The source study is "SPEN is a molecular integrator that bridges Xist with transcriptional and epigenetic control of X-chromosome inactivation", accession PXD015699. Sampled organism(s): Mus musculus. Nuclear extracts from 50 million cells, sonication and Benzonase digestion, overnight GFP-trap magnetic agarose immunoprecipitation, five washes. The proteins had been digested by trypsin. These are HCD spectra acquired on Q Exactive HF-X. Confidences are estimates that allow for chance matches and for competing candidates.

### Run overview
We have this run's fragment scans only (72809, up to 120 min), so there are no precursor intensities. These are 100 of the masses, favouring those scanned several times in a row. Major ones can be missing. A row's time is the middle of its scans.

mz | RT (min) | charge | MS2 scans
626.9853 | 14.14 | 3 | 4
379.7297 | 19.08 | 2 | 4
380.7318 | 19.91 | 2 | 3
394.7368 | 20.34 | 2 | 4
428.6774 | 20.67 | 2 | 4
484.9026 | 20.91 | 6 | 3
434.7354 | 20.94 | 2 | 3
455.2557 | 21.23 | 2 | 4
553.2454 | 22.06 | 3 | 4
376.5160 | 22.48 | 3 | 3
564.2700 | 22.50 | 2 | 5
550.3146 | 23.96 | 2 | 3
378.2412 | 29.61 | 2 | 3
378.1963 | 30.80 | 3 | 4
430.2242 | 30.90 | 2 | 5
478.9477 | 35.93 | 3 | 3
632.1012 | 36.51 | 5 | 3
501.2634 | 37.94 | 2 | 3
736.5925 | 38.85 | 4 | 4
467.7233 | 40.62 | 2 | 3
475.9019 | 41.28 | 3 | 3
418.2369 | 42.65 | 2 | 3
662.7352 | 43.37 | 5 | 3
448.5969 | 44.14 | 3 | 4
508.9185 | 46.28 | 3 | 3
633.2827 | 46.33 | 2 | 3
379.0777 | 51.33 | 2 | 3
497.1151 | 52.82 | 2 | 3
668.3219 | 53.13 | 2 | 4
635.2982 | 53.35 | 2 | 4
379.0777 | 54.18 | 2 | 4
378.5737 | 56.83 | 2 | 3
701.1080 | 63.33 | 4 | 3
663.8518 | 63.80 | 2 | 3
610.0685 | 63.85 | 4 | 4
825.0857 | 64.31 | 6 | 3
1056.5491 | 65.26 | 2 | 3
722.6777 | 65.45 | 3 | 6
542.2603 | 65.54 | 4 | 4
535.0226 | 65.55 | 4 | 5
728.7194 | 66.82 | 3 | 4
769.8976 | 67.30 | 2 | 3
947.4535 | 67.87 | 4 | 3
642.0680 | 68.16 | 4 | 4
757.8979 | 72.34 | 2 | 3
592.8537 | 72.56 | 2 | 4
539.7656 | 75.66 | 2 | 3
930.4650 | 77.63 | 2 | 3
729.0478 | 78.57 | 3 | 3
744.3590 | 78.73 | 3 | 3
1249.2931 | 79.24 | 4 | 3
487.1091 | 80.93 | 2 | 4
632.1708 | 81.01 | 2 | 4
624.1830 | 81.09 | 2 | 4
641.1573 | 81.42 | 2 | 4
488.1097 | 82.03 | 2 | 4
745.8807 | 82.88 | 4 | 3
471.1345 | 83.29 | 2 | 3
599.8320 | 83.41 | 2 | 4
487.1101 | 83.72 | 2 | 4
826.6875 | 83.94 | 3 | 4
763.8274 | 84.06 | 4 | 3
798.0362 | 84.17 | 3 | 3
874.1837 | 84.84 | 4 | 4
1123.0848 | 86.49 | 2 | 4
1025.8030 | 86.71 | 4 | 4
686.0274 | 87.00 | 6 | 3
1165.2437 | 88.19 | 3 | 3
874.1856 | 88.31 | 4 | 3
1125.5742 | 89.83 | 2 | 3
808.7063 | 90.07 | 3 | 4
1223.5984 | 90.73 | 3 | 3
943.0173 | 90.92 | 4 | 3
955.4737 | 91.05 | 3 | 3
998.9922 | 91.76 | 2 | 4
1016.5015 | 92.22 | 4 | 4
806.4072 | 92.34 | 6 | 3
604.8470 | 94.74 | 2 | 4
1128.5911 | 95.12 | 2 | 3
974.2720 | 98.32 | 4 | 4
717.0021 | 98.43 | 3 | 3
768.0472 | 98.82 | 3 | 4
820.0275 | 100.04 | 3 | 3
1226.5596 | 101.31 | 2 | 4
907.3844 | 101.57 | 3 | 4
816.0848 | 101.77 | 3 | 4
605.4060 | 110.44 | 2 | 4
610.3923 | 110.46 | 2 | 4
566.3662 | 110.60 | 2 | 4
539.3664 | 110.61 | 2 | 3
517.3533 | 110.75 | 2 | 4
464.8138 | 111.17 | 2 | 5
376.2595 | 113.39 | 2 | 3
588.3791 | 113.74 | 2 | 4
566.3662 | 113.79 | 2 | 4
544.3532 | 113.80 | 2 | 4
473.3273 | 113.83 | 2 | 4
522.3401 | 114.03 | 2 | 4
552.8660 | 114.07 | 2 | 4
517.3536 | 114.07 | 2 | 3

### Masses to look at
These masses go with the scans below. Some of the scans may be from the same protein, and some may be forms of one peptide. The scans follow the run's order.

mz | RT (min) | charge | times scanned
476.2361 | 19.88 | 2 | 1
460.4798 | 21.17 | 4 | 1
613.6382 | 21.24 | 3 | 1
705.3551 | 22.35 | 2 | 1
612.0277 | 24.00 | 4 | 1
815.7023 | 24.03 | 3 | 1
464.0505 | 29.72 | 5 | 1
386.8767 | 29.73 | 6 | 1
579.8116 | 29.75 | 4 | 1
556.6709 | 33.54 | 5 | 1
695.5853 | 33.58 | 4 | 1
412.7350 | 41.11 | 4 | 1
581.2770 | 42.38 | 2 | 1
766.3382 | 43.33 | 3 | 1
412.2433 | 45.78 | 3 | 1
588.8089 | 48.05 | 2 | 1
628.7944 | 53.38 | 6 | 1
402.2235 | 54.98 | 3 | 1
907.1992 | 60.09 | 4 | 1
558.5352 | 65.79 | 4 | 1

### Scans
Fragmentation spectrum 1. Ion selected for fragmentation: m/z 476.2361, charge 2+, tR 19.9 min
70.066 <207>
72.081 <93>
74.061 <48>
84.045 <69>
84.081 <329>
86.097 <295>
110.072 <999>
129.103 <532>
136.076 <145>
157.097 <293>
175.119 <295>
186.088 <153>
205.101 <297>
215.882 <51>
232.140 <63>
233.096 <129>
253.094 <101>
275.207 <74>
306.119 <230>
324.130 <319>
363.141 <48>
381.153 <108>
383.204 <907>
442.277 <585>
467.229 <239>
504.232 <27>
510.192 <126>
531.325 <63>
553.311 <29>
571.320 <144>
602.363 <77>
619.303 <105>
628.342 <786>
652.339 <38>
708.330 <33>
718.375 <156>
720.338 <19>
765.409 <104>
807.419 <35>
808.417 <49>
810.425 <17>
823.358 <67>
Proposed peptide: ADHGEPIGR
Match confidence: 0.99
From: Heat shock protein HSP 90-beta (Hsp90ab1, P11499)
Explained peaks: 175.119 (y(1)); 232.140 (y(2)); 442.277 (y(4)); 571.320 (y(5)); 628.342 (y(6)); 383.204 (y(7)^2+); 324.130 (b(3)); 381.153 (b(4)); 510.192 (b(5)); 720.338 (b(7)); 553.311 (y(5)-H2O); 306.119 (b(3)-H2O); 363.141 (b(4)-H2O); 467.229 (p-H2O^2+); 253.094 (internal DH); 70.066 (immonium P); 84.045 (immonium E-H2O); 86.097 (immonium L/I); 110.072 (immonium H)

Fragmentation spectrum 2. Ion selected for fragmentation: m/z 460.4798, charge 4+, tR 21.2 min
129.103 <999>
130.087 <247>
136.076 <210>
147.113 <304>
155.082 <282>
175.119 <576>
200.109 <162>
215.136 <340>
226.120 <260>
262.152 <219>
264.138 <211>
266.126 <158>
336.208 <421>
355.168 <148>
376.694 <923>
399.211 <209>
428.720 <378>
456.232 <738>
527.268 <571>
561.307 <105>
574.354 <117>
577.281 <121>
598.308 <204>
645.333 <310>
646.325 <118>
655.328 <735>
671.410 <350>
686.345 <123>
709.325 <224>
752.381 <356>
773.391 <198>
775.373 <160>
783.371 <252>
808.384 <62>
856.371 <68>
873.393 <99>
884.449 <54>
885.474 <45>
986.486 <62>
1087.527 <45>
Proposed peptide: KEKDQDELTPGAAGHSR
Match confidence: 0.99
From: Scaffold attachment factor B2 (Safb2, Q80YR5)
Explained peaks: 175.119 (y(1)); 262.152 (y(2)); 399.211 (y(3)); 200.109 (y(3)^2+); 456.232 (y(4)); 527.268 (y(5)); 264.138 (y(5)^2+); 598.308 (y(6)); 655.328 (y(7)); 752.381 (y(8)); 376.694 (y(8)^2+); 873.393 (b(7)); 986.486 (b(8)); 1087.527 (b(9)); 856.371 (b(7)-NH3); 155.082 (internal PG); 226.120 (internal PGA); 266.126 (internal AGH)

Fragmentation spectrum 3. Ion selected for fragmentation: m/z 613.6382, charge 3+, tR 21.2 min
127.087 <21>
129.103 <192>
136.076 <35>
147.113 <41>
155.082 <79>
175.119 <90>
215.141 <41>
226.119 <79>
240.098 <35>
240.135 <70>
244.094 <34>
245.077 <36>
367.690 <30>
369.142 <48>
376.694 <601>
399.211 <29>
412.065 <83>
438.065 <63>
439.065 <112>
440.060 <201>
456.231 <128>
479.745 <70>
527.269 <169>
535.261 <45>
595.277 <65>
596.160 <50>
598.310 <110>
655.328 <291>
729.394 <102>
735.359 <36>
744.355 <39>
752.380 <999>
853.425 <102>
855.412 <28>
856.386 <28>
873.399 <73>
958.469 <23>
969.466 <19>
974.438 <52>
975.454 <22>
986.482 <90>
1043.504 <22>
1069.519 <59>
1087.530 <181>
The same neutral mass as scan 2, at another charge and at about the same time. Shared peaks include that scan's y(1), y(3), y(4), y(5), y(6), y(7), y(8) and y(8)^2+.
Proposed peptide: KEKDQDELTPGAAGHSR
Match confidence: 0.99
From: Scaffold attachment factor B2 (Safb2, Q80YR5)
Explained peaks: 175.119 (y(1)); 399.211 (y(3)); 456.231 (y(4)); 527.269 (y(5)); 598.310 (y(6)); 655.328 (y(7)); 752.380 (y(8)); 376.694 (y(8)^2+); 853.425 (y(9)); 744.355 (b(6)); 873.399 (b(7)); 986.482 (b(8)); 1087.530 (b(9)); 735.359 (y(8)-NH3); 367.690 (y(8)-H2O^2+); 240.135 (b(2)-H2O); 1069.519 (b(9)-H2O); 535.261 (b(9)-H2O^2+); 127.087 (internal PG-CO); 155.082 (internal PG); 215.141 (internal LT); 226.119 (internal PGA); 244.094 (internal DQ); 245.077 (internal DE)

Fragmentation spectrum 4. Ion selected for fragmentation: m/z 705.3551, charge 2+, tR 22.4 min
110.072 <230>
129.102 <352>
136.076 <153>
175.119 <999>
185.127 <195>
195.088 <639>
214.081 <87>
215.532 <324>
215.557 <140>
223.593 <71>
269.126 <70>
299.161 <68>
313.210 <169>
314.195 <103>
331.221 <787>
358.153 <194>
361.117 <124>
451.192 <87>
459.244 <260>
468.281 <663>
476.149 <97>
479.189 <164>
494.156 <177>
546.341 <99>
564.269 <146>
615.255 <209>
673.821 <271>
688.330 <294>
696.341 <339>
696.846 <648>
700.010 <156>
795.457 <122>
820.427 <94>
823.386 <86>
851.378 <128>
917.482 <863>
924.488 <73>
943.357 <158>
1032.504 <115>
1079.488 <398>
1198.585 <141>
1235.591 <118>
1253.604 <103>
Proposed peptide: GHYQEHVIDRR
Match confidence: 0.99
From: Scaffold attachment factor B2 (Safb2, Q80YR5)
Explained peaks: 175.119 (y(1)); 331.221 (y(2)); 795.457 (y(6)); 195.088 (b(2)); 358.153 (b(3)); 615.255 (b(5)); 851.378 (b(7)); 1079.488 (b(9)); 1235.591 (b(10)); 313.210 (y(2)-H2O); 314.195 (y(2)-NH3); 1198.585 (y(9)-NH3); 823.386 (a(7)); 696.341 (p-H2O^2+); 696.846 (p-NH3^2+); 110.072 (immonium H); 136.076 (immonium Y)

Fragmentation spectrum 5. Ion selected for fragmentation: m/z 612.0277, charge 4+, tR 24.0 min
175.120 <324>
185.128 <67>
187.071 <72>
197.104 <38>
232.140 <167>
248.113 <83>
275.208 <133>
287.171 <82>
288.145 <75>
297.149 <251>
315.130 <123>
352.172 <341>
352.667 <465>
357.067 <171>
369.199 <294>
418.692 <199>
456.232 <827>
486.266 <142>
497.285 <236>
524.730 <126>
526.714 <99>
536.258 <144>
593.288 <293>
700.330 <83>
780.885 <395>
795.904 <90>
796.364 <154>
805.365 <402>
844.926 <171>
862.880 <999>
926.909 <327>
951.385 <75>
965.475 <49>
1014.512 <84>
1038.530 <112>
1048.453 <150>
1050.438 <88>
Proposed peptide: TRVEERDGQYYPDDQHSHGR
Match confidence: 0.99
From: Scaffold attachment factor B2 (Safb2, Q80YR5)
Explained peaks: 175.120 (y(1)); 232.140 (y(2)); 369.199 (y(3)); 456.232 (y(4)); 593.288 (y(5)); 297.149 (y(5)^2+); 418.692 (y(7)^2+); 1048.453 (y(9)); 524.730 (y(9)^2+); 486.266 (b(4)); 536.258 (b(9)^2+); 805.365 (b(13)^2+); 862.880 (b(14)^2+); 926.909 (b(15)^2+); 352.172 (y(3)-NH3); 288.145 (y(5)-H2O^2+); 352.667 (y(6)-NH3^2+); 796.364 (b(13)-H2O^2+)

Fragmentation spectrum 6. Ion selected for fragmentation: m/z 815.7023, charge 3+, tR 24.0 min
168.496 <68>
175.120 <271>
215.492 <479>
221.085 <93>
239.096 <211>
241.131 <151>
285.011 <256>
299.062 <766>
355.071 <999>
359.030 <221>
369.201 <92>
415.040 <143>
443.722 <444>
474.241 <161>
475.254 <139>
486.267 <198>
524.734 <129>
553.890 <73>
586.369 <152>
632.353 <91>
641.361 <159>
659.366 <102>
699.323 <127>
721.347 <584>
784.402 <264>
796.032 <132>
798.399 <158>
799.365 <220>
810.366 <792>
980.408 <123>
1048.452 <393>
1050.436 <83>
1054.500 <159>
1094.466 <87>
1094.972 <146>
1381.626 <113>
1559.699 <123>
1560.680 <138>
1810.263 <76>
Same neutral mass as scan 5, at another charge and at about the same time. The peaks in common include scan 5's b(4), y(1), y(3), y(9) and y(9)^2+.
Proposed peptide: TRVEERDGQYYPDDQHSHGR
Match confidence: 0.90
From: Scaffold attachment factor B2 (Safb2, Q80YR5)
Explained peaks: 175.120 (y(1)); 369.201 (y(3)); 721.347 (y(6)); 1048.452 (y(9)); 524.734 (y(9)^2+); 980.408 (y(16)^2+); 1094.466 (y(18)^2+); 486.267 (b(4)); 443.722 (b(7)^2+); 699.323 (b(11)^2+); 241.131 (b(2)-NH3); 1054.500 (b(9)-NH3); 1094.972 (y(18)^2+ M+1)

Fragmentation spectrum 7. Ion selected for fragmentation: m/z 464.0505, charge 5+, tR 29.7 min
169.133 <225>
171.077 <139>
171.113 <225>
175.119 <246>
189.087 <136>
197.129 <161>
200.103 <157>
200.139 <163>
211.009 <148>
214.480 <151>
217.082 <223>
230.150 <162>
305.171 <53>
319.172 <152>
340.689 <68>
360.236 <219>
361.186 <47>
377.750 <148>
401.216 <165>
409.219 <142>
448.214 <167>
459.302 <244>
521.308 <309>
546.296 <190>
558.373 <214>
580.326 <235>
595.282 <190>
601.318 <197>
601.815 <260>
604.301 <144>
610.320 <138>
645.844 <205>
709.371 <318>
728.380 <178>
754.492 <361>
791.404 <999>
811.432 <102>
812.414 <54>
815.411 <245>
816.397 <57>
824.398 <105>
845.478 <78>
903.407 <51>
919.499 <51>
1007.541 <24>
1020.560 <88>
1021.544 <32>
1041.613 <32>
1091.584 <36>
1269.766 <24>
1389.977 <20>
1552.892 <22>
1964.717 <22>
Proposed peptide: MSSVKEEQDIKPVIKDEKGR
Match confidence: 0.90
From: Scaffold attachment factor B2 (Safb2, Q80YR5)
Explained peaks: 175.119 (y(1)); 360.236 (y(3)); 604.301 (y(5)); 845.478 (y(7)); 1041.613 (y(9)); 521.308 (y(9)^2+)
Further peaks fit a co-eluting peptide: SQKPAPAAPAKPGTSTAPVVVGKR, charge 5, m/z 463.87; its peaks: 459.302 (y(4)); 558.373 (y(5)); 754.492 (y(7)); 919.499 (b(10))

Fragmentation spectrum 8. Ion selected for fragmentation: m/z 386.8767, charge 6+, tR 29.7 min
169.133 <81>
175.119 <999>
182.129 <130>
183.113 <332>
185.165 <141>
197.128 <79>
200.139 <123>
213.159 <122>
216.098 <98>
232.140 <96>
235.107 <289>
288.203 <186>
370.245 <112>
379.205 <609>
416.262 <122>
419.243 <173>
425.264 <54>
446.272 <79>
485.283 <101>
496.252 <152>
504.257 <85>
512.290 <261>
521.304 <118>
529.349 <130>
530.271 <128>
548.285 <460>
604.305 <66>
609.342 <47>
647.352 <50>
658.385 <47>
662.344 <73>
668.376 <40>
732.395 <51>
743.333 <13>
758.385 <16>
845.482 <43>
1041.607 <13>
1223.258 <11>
Same neutral mass as scan 7, at another charge and at about the same time. Recurring here: that scan's y(1), y(5), y(7), y(9) and y(9)^2+.
Proposed peptide: MSSVKEEQDIKPVIKDEKGR
Match confidence: 0.90
From: Scaffold attachment factor B2 (Safb2, Q80YR5)
Explained peaks: 175.119 (y(1)); 232.140 (y(2)); 604.305 (y(5)); 732.395 (y(6)); 845.482 (y(7)); 1041.607 (y(9)); 521.304 (y(9)^2+)

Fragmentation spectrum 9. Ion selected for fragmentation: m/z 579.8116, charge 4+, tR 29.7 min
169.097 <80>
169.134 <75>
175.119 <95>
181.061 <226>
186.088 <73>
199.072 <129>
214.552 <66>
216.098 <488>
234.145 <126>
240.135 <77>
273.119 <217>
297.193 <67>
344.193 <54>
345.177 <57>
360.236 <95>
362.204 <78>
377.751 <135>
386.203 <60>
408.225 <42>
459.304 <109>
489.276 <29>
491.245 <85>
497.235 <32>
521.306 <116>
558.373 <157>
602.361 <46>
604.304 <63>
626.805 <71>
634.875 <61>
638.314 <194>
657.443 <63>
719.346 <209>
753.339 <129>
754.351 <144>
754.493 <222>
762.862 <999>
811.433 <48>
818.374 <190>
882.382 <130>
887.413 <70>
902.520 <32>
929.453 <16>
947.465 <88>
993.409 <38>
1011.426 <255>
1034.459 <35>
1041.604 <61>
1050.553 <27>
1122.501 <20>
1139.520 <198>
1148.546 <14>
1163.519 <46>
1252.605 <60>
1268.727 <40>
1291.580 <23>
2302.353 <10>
Same neutral mass as scan 8, in a different charge state and at about the same time. Shared peaks include scan 8's y(1), y(5), y(9) and y(9)^2+.
Proposed peptide: MSSVKEEQDIKPVIKDEKGR
Match confidence: 0.90
From: Scaffold attachment factor B2 (Safb2, Q80YR5)
Explained peaks: 175.119 (y(1)); 360.236 (y(3)); 489.276 (y(4)); 604.304 (y(5)); 1041.604 (y(9)); 521.306 (y(9)^2+); 1034.459 (b(9)); 638.314 (b(11)^2+); 491.245 (b(13)^3+)
Further peaks fit a co-eluting peptide: SQSGQIKEEDFEQSK, charge 3, m/z 580.61; its peaks: 216.098 (b(2)); 234.145 (y(2)); 362.204 (y(3)); 753.339 (y(6)); 882.382 (y(7)); 1011.426 (y(8)); 1139.520 (y(9)); 1252.605 (y(10))

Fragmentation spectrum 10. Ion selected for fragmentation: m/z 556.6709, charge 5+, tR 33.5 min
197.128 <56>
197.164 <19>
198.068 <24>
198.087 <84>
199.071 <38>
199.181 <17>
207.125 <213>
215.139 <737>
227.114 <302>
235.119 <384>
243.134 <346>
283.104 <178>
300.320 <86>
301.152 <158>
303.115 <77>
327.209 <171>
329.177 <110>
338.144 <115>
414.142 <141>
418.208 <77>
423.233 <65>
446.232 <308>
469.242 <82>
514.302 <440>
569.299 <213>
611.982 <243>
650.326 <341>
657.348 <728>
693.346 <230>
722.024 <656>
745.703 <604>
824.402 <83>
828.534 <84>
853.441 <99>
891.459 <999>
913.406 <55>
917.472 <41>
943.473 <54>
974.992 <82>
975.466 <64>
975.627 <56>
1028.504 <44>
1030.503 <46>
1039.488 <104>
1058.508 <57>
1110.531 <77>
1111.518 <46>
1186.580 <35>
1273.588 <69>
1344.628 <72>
Proposed peptide: LEGGGMASQDQGGRVPNPHPHPHFTR
Match confidence: 0.90
From: Scaffold attachment factor B2 (Safb2, Q80YR5)
Explained peaks: 423.233 (y(3)); 657.348 (y(5)); 329.177 (y(5)^2+); 891.459 (y(7)); 446.232 (y(7)^2+); 853.441 (y(15)^2+); 569.299 (y(15)^3+); 917.472 (y(16)^2+); 611.982 (y(16)^3+); 974.992 (y(17)^2+); 650.326 (y(17)^3+); 722.024 (y(19)^3+); 745.703 (y(20)^3+); 243.134 (b(2)); 1110.531 (b(22)^2+); 1030.503 (y(18)-NH3^2+); 215.139 (a(2)); 197.128 (internal VP); 207.125 (internal PH-CO); 235.119 (internal PH); 303.115 (internal GGGM)

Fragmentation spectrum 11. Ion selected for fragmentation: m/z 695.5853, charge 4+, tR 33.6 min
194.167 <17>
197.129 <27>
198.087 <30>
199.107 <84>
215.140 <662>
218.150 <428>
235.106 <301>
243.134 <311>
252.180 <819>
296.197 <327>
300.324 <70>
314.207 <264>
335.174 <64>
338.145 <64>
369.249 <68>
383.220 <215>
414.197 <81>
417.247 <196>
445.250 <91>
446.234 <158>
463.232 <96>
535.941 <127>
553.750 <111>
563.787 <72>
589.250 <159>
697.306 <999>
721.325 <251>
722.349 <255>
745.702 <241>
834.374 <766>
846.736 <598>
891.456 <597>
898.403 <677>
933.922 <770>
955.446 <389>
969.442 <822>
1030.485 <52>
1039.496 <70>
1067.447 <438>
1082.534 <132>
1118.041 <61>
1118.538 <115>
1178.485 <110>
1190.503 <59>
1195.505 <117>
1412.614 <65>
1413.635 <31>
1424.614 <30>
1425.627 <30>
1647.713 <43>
Same neutral mass as scan 10, at another charge and at about the same time. Shared peaks include that scan's b(2), y(7), y(7)^2+ and y(20)^3+.
Proposed peptide: LEGGGMASQDQGGRVPNPHPHPHFTR
Match confidence: 0.60
From: Scaffold attachment factor B2 (Safb2, Q80YR5), if the peptide is right
Explained peaks: 891.456 (y(7)); 446.234 (y(7)^2+); 1082.534 (y(19)^2+); 1118.041 (y(20)^2+); 745.702 (y(20)^3+); 243.134 (b(2)); 414.197 (b(5)); 1030.485 (y(18)-NH3^2+); 215.140 (a(2)); 1118.538 (y(20)^2+ M+1)

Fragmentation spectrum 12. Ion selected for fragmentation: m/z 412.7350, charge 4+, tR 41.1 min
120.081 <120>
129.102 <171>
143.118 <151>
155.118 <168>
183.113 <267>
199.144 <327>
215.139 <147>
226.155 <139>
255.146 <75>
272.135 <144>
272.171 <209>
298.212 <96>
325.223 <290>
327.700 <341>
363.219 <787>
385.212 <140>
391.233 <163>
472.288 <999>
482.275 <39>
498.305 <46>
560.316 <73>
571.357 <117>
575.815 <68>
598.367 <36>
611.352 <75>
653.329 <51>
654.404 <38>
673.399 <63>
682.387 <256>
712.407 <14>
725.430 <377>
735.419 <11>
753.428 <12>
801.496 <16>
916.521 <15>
Proposed peptide: RDILSFDKIKEQR
Match confidence: 0.90
From: Scaffold attachment factor B2 (Safb2, Q80YR5)
Explained peaks: 560.316 (y(4)); 673.399 (y(5)); 801.496 (y(6)); 916.521 (y(7)); 575.815 (y(9)^2+); 272.135 (b(2)); 498.305 (b(4)); 120.081 (immonium F)

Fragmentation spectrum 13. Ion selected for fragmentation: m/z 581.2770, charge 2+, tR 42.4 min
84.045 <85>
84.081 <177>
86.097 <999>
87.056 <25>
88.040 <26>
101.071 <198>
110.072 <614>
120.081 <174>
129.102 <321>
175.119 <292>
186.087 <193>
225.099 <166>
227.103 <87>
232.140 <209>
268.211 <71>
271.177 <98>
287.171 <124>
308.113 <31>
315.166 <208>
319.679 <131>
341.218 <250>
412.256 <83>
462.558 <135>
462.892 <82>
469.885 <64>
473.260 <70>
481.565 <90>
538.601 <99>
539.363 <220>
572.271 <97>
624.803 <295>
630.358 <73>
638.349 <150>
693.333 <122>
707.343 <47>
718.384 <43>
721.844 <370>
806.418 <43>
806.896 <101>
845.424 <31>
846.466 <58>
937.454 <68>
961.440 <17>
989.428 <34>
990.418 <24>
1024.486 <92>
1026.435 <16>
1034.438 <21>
Proposed peptide: HSMVNVFDGR
Match confidence: 0.99
From: NHS-like protein 1 (Nhsl1, Q8CAF4)
Explained peaks: 175.119 (y(1)); 232.140 (y(2)); 707.343 (y(6)); 806.418 (y(7)); 937.454 (y(8)); 1024.486 (y(9)); 225.099 (b(2)); 572.271 (p-H2O^2+); 87.056 (immonium N); 88.040 (immonium D); 110.072 (immonium H); 120.081 (immonium F)
Further peaks fit a co-eluting peptide: FKQEPEDDLPEAPPK, charge 3, m/z 580.62; its peaks: 341.218 (y(3)); 412.256 (y(4)); 638.349 (y(6)); 989.428 (b(8))

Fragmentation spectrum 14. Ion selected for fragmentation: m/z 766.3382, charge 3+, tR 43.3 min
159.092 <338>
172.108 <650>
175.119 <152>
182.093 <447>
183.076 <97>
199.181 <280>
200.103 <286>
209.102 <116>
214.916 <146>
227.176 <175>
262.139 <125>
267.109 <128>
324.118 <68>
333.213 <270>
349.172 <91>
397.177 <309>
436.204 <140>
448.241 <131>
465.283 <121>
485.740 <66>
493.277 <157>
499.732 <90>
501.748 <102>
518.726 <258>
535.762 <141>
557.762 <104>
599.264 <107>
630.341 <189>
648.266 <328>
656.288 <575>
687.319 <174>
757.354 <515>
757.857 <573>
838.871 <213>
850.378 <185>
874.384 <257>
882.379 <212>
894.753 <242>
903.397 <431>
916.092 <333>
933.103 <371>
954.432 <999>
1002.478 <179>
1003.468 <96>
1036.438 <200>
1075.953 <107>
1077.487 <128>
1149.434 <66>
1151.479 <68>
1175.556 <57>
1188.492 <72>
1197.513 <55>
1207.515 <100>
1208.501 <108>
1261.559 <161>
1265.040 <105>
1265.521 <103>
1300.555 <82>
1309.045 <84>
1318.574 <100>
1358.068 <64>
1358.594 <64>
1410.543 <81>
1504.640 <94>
Proposed peptide: LLEHHAWDSGDGWHGYSSDK
Match confidence: 0.99
From: Scaffold attachment factor B2 (Safb2, Q80YR5)
Explained peaks: 262.139 (y(2)); 349.172 (y(3)); 436.204 (y(4)); 599.264 (y(5)); 656.288 (y(6)); 397.177 (y(7)^2+); 1036.438 (y(9)); 518.726 (y(9)^2+); 1151.479 (y(10)); 1208.501 (y(11)); 648.266 (y(12)^2+); 1410.543 (y(13)); 227.176 (b(2)); 493.277 (b(4)); 630.341 (b(5)); 1002.478 (b(8)); 501.748 (b(8)^2+); 1261.559 (b(11)); 1318.574 (b(12)); 1504.640 (b(13)); 1075.953 (b(19)^2+); 1300.555 (b(12)-H2O); 199.181 (a(2)); 465.283 (a(4)); 159.092 (immonium W)

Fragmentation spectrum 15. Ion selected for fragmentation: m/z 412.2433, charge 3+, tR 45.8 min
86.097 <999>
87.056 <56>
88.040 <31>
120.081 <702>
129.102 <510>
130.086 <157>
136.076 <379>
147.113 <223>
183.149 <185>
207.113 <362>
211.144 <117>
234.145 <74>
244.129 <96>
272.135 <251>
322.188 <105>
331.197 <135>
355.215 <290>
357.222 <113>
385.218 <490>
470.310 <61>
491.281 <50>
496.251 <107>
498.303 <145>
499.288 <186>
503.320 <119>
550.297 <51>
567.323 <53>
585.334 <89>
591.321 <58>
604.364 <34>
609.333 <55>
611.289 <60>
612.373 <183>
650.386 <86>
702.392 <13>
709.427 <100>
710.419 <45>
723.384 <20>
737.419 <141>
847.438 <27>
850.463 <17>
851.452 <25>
Compared with scan 12, the neutral mass is about 413.20 Da lighter. Recurring here: that scan's b(2) and b(4). Shifted by that mass: that scan's y(4) to 147.113 (y(1) here), y(7) to 503.320 (y(4) here).
Proposed peptide: RDILSFDKIK
Match confidence: 0.99
From: Scaffold attachment factor B2 (Safb2, Q80YR5)
Explained peaks: 147.113 (y(1)); 503.320 (y(4)); 650.386 (y(5)); 737.419 (y(6)); 272.135 (b(2)); 385.218 (b(3)); 498.303 (b(4)); 585.334 (b(5)); 847.438 (b(7)); 129.102 (y(1)-H2O); 130.086 (y(1)-NH3); 567.323 (b(5)-H2O); 357.222 (a(3)); 470.310 (a(4)); 244.129 (internal DK); 86.097 (immonium L/I); 88.040 (immonium D); 120.081 (immonium F)

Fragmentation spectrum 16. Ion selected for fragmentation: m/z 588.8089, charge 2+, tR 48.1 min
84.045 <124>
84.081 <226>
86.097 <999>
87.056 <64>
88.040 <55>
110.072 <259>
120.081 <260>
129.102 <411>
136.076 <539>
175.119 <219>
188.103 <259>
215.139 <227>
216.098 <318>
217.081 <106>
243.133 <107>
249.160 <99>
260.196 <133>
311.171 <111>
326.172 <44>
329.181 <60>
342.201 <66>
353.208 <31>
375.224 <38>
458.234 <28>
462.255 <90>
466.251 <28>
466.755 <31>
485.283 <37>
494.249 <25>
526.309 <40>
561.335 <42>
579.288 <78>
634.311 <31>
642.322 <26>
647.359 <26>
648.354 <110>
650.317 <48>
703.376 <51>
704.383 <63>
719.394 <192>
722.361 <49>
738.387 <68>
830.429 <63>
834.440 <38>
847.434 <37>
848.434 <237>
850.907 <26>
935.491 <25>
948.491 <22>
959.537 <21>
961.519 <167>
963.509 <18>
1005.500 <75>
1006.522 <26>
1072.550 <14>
Proposed peptide: NTLEASVSDLK
Match confidence: 0.99
From: Scaffold attachment factor B2 (Safb2, Q80YR5)
Explained peaks: 260.196 (y(2)); 375.224 (y(3)); 462.255 (y(4)); 648.354 (y(6)); 719.394 (y(7)); 848.434 (y(8)); 961.519 (y(9)); 216.098 (b(2)); 329.181 (b(3)); 129.102 (y(1)-H2O); 830.429 (y(8)-H2O); 311.171 (b(3)-H2O); 87.056 (a(1)); 188.103 (a(2)); 215.139 (internal TL); 243.133 (internal LE); 84.045 (immonium E-H2O); 84.081 (immonium K-NH3); 86.097 (immonium L/I); 88.040 (immonium D)

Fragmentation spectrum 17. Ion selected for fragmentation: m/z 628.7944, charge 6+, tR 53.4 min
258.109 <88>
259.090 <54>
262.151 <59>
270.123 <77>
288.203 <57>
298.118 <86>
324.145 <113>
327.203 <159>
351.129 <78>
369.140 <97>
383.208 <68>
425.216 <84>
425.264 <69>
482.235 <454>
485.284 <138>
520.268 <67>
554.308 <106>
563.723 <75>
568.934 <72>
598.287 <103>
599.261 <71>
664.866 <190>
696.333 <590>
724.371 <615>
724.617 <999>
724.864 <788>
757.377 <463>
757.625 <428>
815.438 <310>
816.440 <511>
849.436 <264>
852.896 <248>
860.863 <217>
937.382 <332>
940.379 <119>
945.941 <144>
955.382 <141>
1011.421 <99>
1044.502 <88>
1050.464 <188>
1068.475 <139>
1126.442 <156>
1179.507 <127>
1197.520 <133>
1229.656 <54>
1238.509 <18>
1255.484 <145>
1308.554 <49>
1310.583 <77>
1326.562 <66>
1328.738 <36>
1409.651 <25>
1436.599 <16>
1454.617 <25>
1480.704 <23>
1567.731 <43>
Proposed peptide: EWAEHSSQLEEQQVPVWHSAVDTNMTGHEHIR
Match confidence: 0.99
From: Scaffold attachment factor B2 (Safb2, Q80YR5)
Explained peaks: 288.203 (y(2)); 425.264 (y(3)); 554.308 (y(4)); 849.436 (y(7)); 425.216 (y(7)^2+); 598.287 (y(10)^2+); 1310.583 (y(11)); 1409.651 (y(12)); 1480.704 (y(13)); 1567.731 (y(14)); 852.896 (y(15)^2+); 568.934 (y(15)^3+); 945.941 (y(16)^2+); 696.333 (y(18)^3+); 955.382 (b(8)); 1068.475 (b(9)); 1197.520 (b(10)); 599.261 (b(10)^2+); 1326.562 (b(11)); 1454.617 (b(12)); 482.235 (y(8)-NH3^2+); 298.118 (b(2)-H2O); 937.382 (b(8)-H2O); 1050.464 (b(9)-H2O); 1179.507 (b(10)-H2O); 1308.554 (b(11)-H2O); 1436.599 (b(12)-H2O); 383.208 (internal PVW); 520.268 (internal PVWH)
Further peaks fit a co-eluting peptide: YGDFRADDADEFGYSR, charge 3, m/z 628.60; its peaks: 262.151 (y(2)); 940.379 (b(8)); 1011.421 (b(9)); 1126.442 (b(10)); 1255.484 (b(11))

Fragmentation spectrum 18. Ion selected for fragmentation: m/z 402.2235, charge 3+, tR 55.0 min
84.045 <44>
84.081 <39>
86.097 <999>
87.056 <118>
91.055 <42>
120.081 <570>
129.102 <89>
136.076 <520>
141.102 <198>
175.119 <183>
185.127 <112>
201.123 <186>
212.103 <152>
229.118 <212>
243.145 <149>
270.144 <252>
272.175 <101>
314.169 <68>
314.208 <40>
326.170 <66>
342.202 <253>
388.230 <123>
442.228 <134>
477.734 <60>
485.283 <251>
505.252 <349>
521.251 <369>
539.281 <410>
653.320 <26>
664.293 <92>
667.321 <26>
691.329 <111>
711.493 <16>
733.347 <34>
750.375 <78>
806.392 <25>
Proposed peptide: IDIIPNPQER[Label:13C(6)15N(4)]
Match confidence: 0.99
From: Heat shock protein HSP 90-beta (Hsp90ab1, P11499)
Explained peaks: 185.127 (y(1)); 314.169 (y(2)); 442.228 (y(3)); 539.281 (y(4)); 270.144 (y(4)^2+); 653.320 (y(5)); 750.375 (y(6)); 229.118 (b(2)); 342.202 (b(3)); 733.347 (y(6)-NH3); 201.123 (a(2)); 314.208 (a(3)); 212.103 (internal PN); 84.045 (immonium E-H2O); 86.097 (immonium L/I); 87.056 (immonium N)

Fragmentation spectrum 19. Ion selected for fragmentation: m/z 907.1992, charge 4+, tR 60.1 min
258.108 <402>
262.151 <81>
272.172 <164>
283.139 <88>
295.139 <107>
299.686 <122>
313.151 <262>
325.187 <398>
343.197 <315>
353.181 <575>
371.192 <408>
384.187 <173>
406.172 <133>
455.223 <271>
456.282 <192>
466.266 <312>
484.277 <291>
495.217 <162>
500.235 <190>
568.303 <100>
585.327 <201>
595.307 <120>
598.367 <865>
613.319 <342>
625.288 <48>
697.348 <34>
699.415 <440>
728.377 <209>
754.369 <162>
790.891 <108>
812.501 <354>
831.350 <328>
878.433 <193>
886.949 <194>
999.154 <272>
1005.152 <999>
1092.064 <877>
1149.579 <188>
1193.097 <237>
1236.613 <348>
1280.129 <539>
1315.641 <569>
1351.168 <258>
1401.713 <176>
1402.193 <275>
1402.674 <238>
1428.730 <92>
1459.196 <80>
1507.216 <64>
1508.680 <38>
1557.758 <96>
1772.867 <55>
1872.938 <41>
Proposed peptide: EAGLLEPNTAASSSDPVDVSKEEGSDEVLTPTKPR
Match confidence: 0.99
From: NHS-like protein 1 (Nhsl1, Q8CAF4)
Explained peaks: 272.172 (y(2)); 598.367 (y(5)); 299.686 (y(5)^2+); 699.415 (y(6)); 812.501 (y(7)); 456.282 (y(8)^2+); 1428.730 (y(13)); 1557.758 (y(14)); 886.949 (y(16)^2+); 1092.064 (y(20)^2+); 728.377 (y(20)^3+); 1149.579 (y(21)^2+); 1193.097 (y(22)^2+); 1236.613 (y(23)^2+); 1280.129 (y(24)^2+); 1315.641 (y(25)^2+); 1351.168 (y(26)^2+); 1507.216 (y(29)^2+); 1005.152 (y(29)^3+); 258.108 (b(3)); 371.192 (b(4)); 484.277 (b(5)); 613.319 (b(6)); 878.433 (y(16)-NH3^2+); 353.181 (b(4)-H2O); 466.266 (b(5)-H2O); 595.307 (b(6)-H2O); 343.197 (a(4)); 585.327 (a(6)); 295.139 (internal PNT-H2O); 313.151 (internal PNT); 384.187 (internal PNTA); 455.223 (internal PNTAA)

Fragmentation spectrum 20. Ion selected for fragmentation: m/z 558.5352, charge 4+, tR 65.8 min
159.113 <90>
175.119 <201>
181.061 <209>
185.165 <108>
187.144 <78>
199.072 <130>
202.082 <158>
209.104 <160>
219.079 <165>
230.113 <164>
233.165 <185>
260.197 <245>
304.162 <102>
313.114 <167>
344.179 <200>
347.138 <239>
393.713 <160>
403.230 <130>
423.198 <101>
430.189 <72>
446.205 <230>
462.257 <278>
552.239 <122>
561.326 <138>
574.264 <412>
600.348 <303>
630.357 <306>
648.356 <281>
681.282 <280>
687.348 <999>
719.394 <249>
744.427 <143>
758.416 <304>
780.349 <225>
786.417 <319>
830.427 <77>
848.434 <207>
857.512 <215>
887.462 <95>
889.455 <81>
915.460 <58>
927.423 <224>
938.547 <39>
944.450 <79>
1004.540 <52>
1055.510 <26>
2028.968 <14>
Against scan 16, the neutral mass is about 1054.51 Da heavier. Shared peaks include scan 16's y(2), y(4), y(6), y(7) and y(8).
Proposed peptide: HAVDEEVFKNTLEASVSDLK
Match confidence: 0.99
From: Scaffold attachment factor B2 (Safb2, Q80YR5)
Explained peaks: 260.197 (y(2)); 462.257 (y(4)); 561.326 (y(5)); 648.356 (y(6)); 719.394 (y(7)); 848.434 (y(8)); 209.104 (b(2)); 423.198 (b(4)); 552.239 (b(5)); 681.282 (b(6)); 780.349 (b(7)); 927.423 (b(8)); 1055.510 (b(9)); 830.427 (y(8)-H2O); 344.179 (internal TLE)

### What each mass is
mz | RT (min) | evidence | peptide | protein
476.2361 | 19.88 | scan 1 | ADHGEPIGR | Hsp90ab1
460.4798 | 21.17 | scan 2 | KEKDQDELTPGAAGHSR | Safb2
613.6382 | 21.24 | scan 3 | KEKDQDELTPGAAGHSR | Safb2
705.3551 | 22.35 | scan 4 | GHYQEHVIDRR | Safb2
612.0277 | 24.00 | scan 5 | TRVEERDGQYYPDDQHSHGR | Safb2
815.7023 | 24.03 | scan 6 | TRVEERDGQYYPDDQHSHGR | Safb2
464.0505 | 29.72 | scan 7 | MSSVKEEQDIKPVIKDEKGR | Safb2
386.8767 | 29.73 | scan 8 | MSSVKEEQDIKPVIKDEKGR | Safb2
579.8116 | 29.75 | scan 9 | MSSVKEEQDIKPVIKDEKGR | Safb2
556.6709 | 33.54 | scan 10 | LEGGGMASQDQGGRVPNPHPHPHFTR | Safb2
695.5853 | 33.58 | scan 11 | LEGGGMASQDQGGRVPNPHPHPHFTR (uncertain) | Safb2, if the peptide is right
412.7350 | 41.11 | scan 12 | RDILSFDKIKEQR | Safb2
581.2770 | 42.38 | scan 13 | HSMVNVFDGR | Nhsl1
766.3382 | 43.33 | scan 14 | LLEHHAWDSGDGWHGYSSDK | Safb2
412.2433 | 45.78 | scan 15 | RDILSFDKIK | Safb2
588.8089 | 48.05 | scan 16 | NTLEASVSDLK | Safb2
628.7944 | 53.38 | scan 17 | EWAEHSSQLEEQQVPVWHSAVDTNMTGHEHIR | Safb2
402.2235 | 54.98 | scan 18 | IDIIPNPQER[Label:13C(6)15N(4)] | Hsp90ab1
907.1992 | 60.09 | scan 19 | EAGLLEPNTAASSSDPVDVSKEEGSDEVLTPTKPR | Nhsl1
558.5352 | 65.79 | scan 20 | HAVDEEVFKNTLEASVSDLK | Safb2

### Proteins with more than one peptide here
- Scans 1 and 18: 2 peptides of Heat shock protein HSP 90-beta (Hsp90ab1, P11499). These scans cover residues 73-82 and 169-177 of its 724 residues.
- Scans 2, 3, 4, 5, 6, 7, 8, 9, 10, 12, 14, 15, 16, 17 and 20: 11 peptides of Scaffold attachment factor B2 (Safb2, Q80YR5). These scans cover residues 175-194, 425-444, 585-601, 651-663, 816-826, 831-870, 887-918 and 964-989 of its 991 residues. Scan 11 may belong here too.
- Scans 13 and 19: 2 peptides of NHS-like protein 1 (Nhsl1, Q8CAF4). These scans cover residues 628-637 and 1308-1342 of its 1587 residues.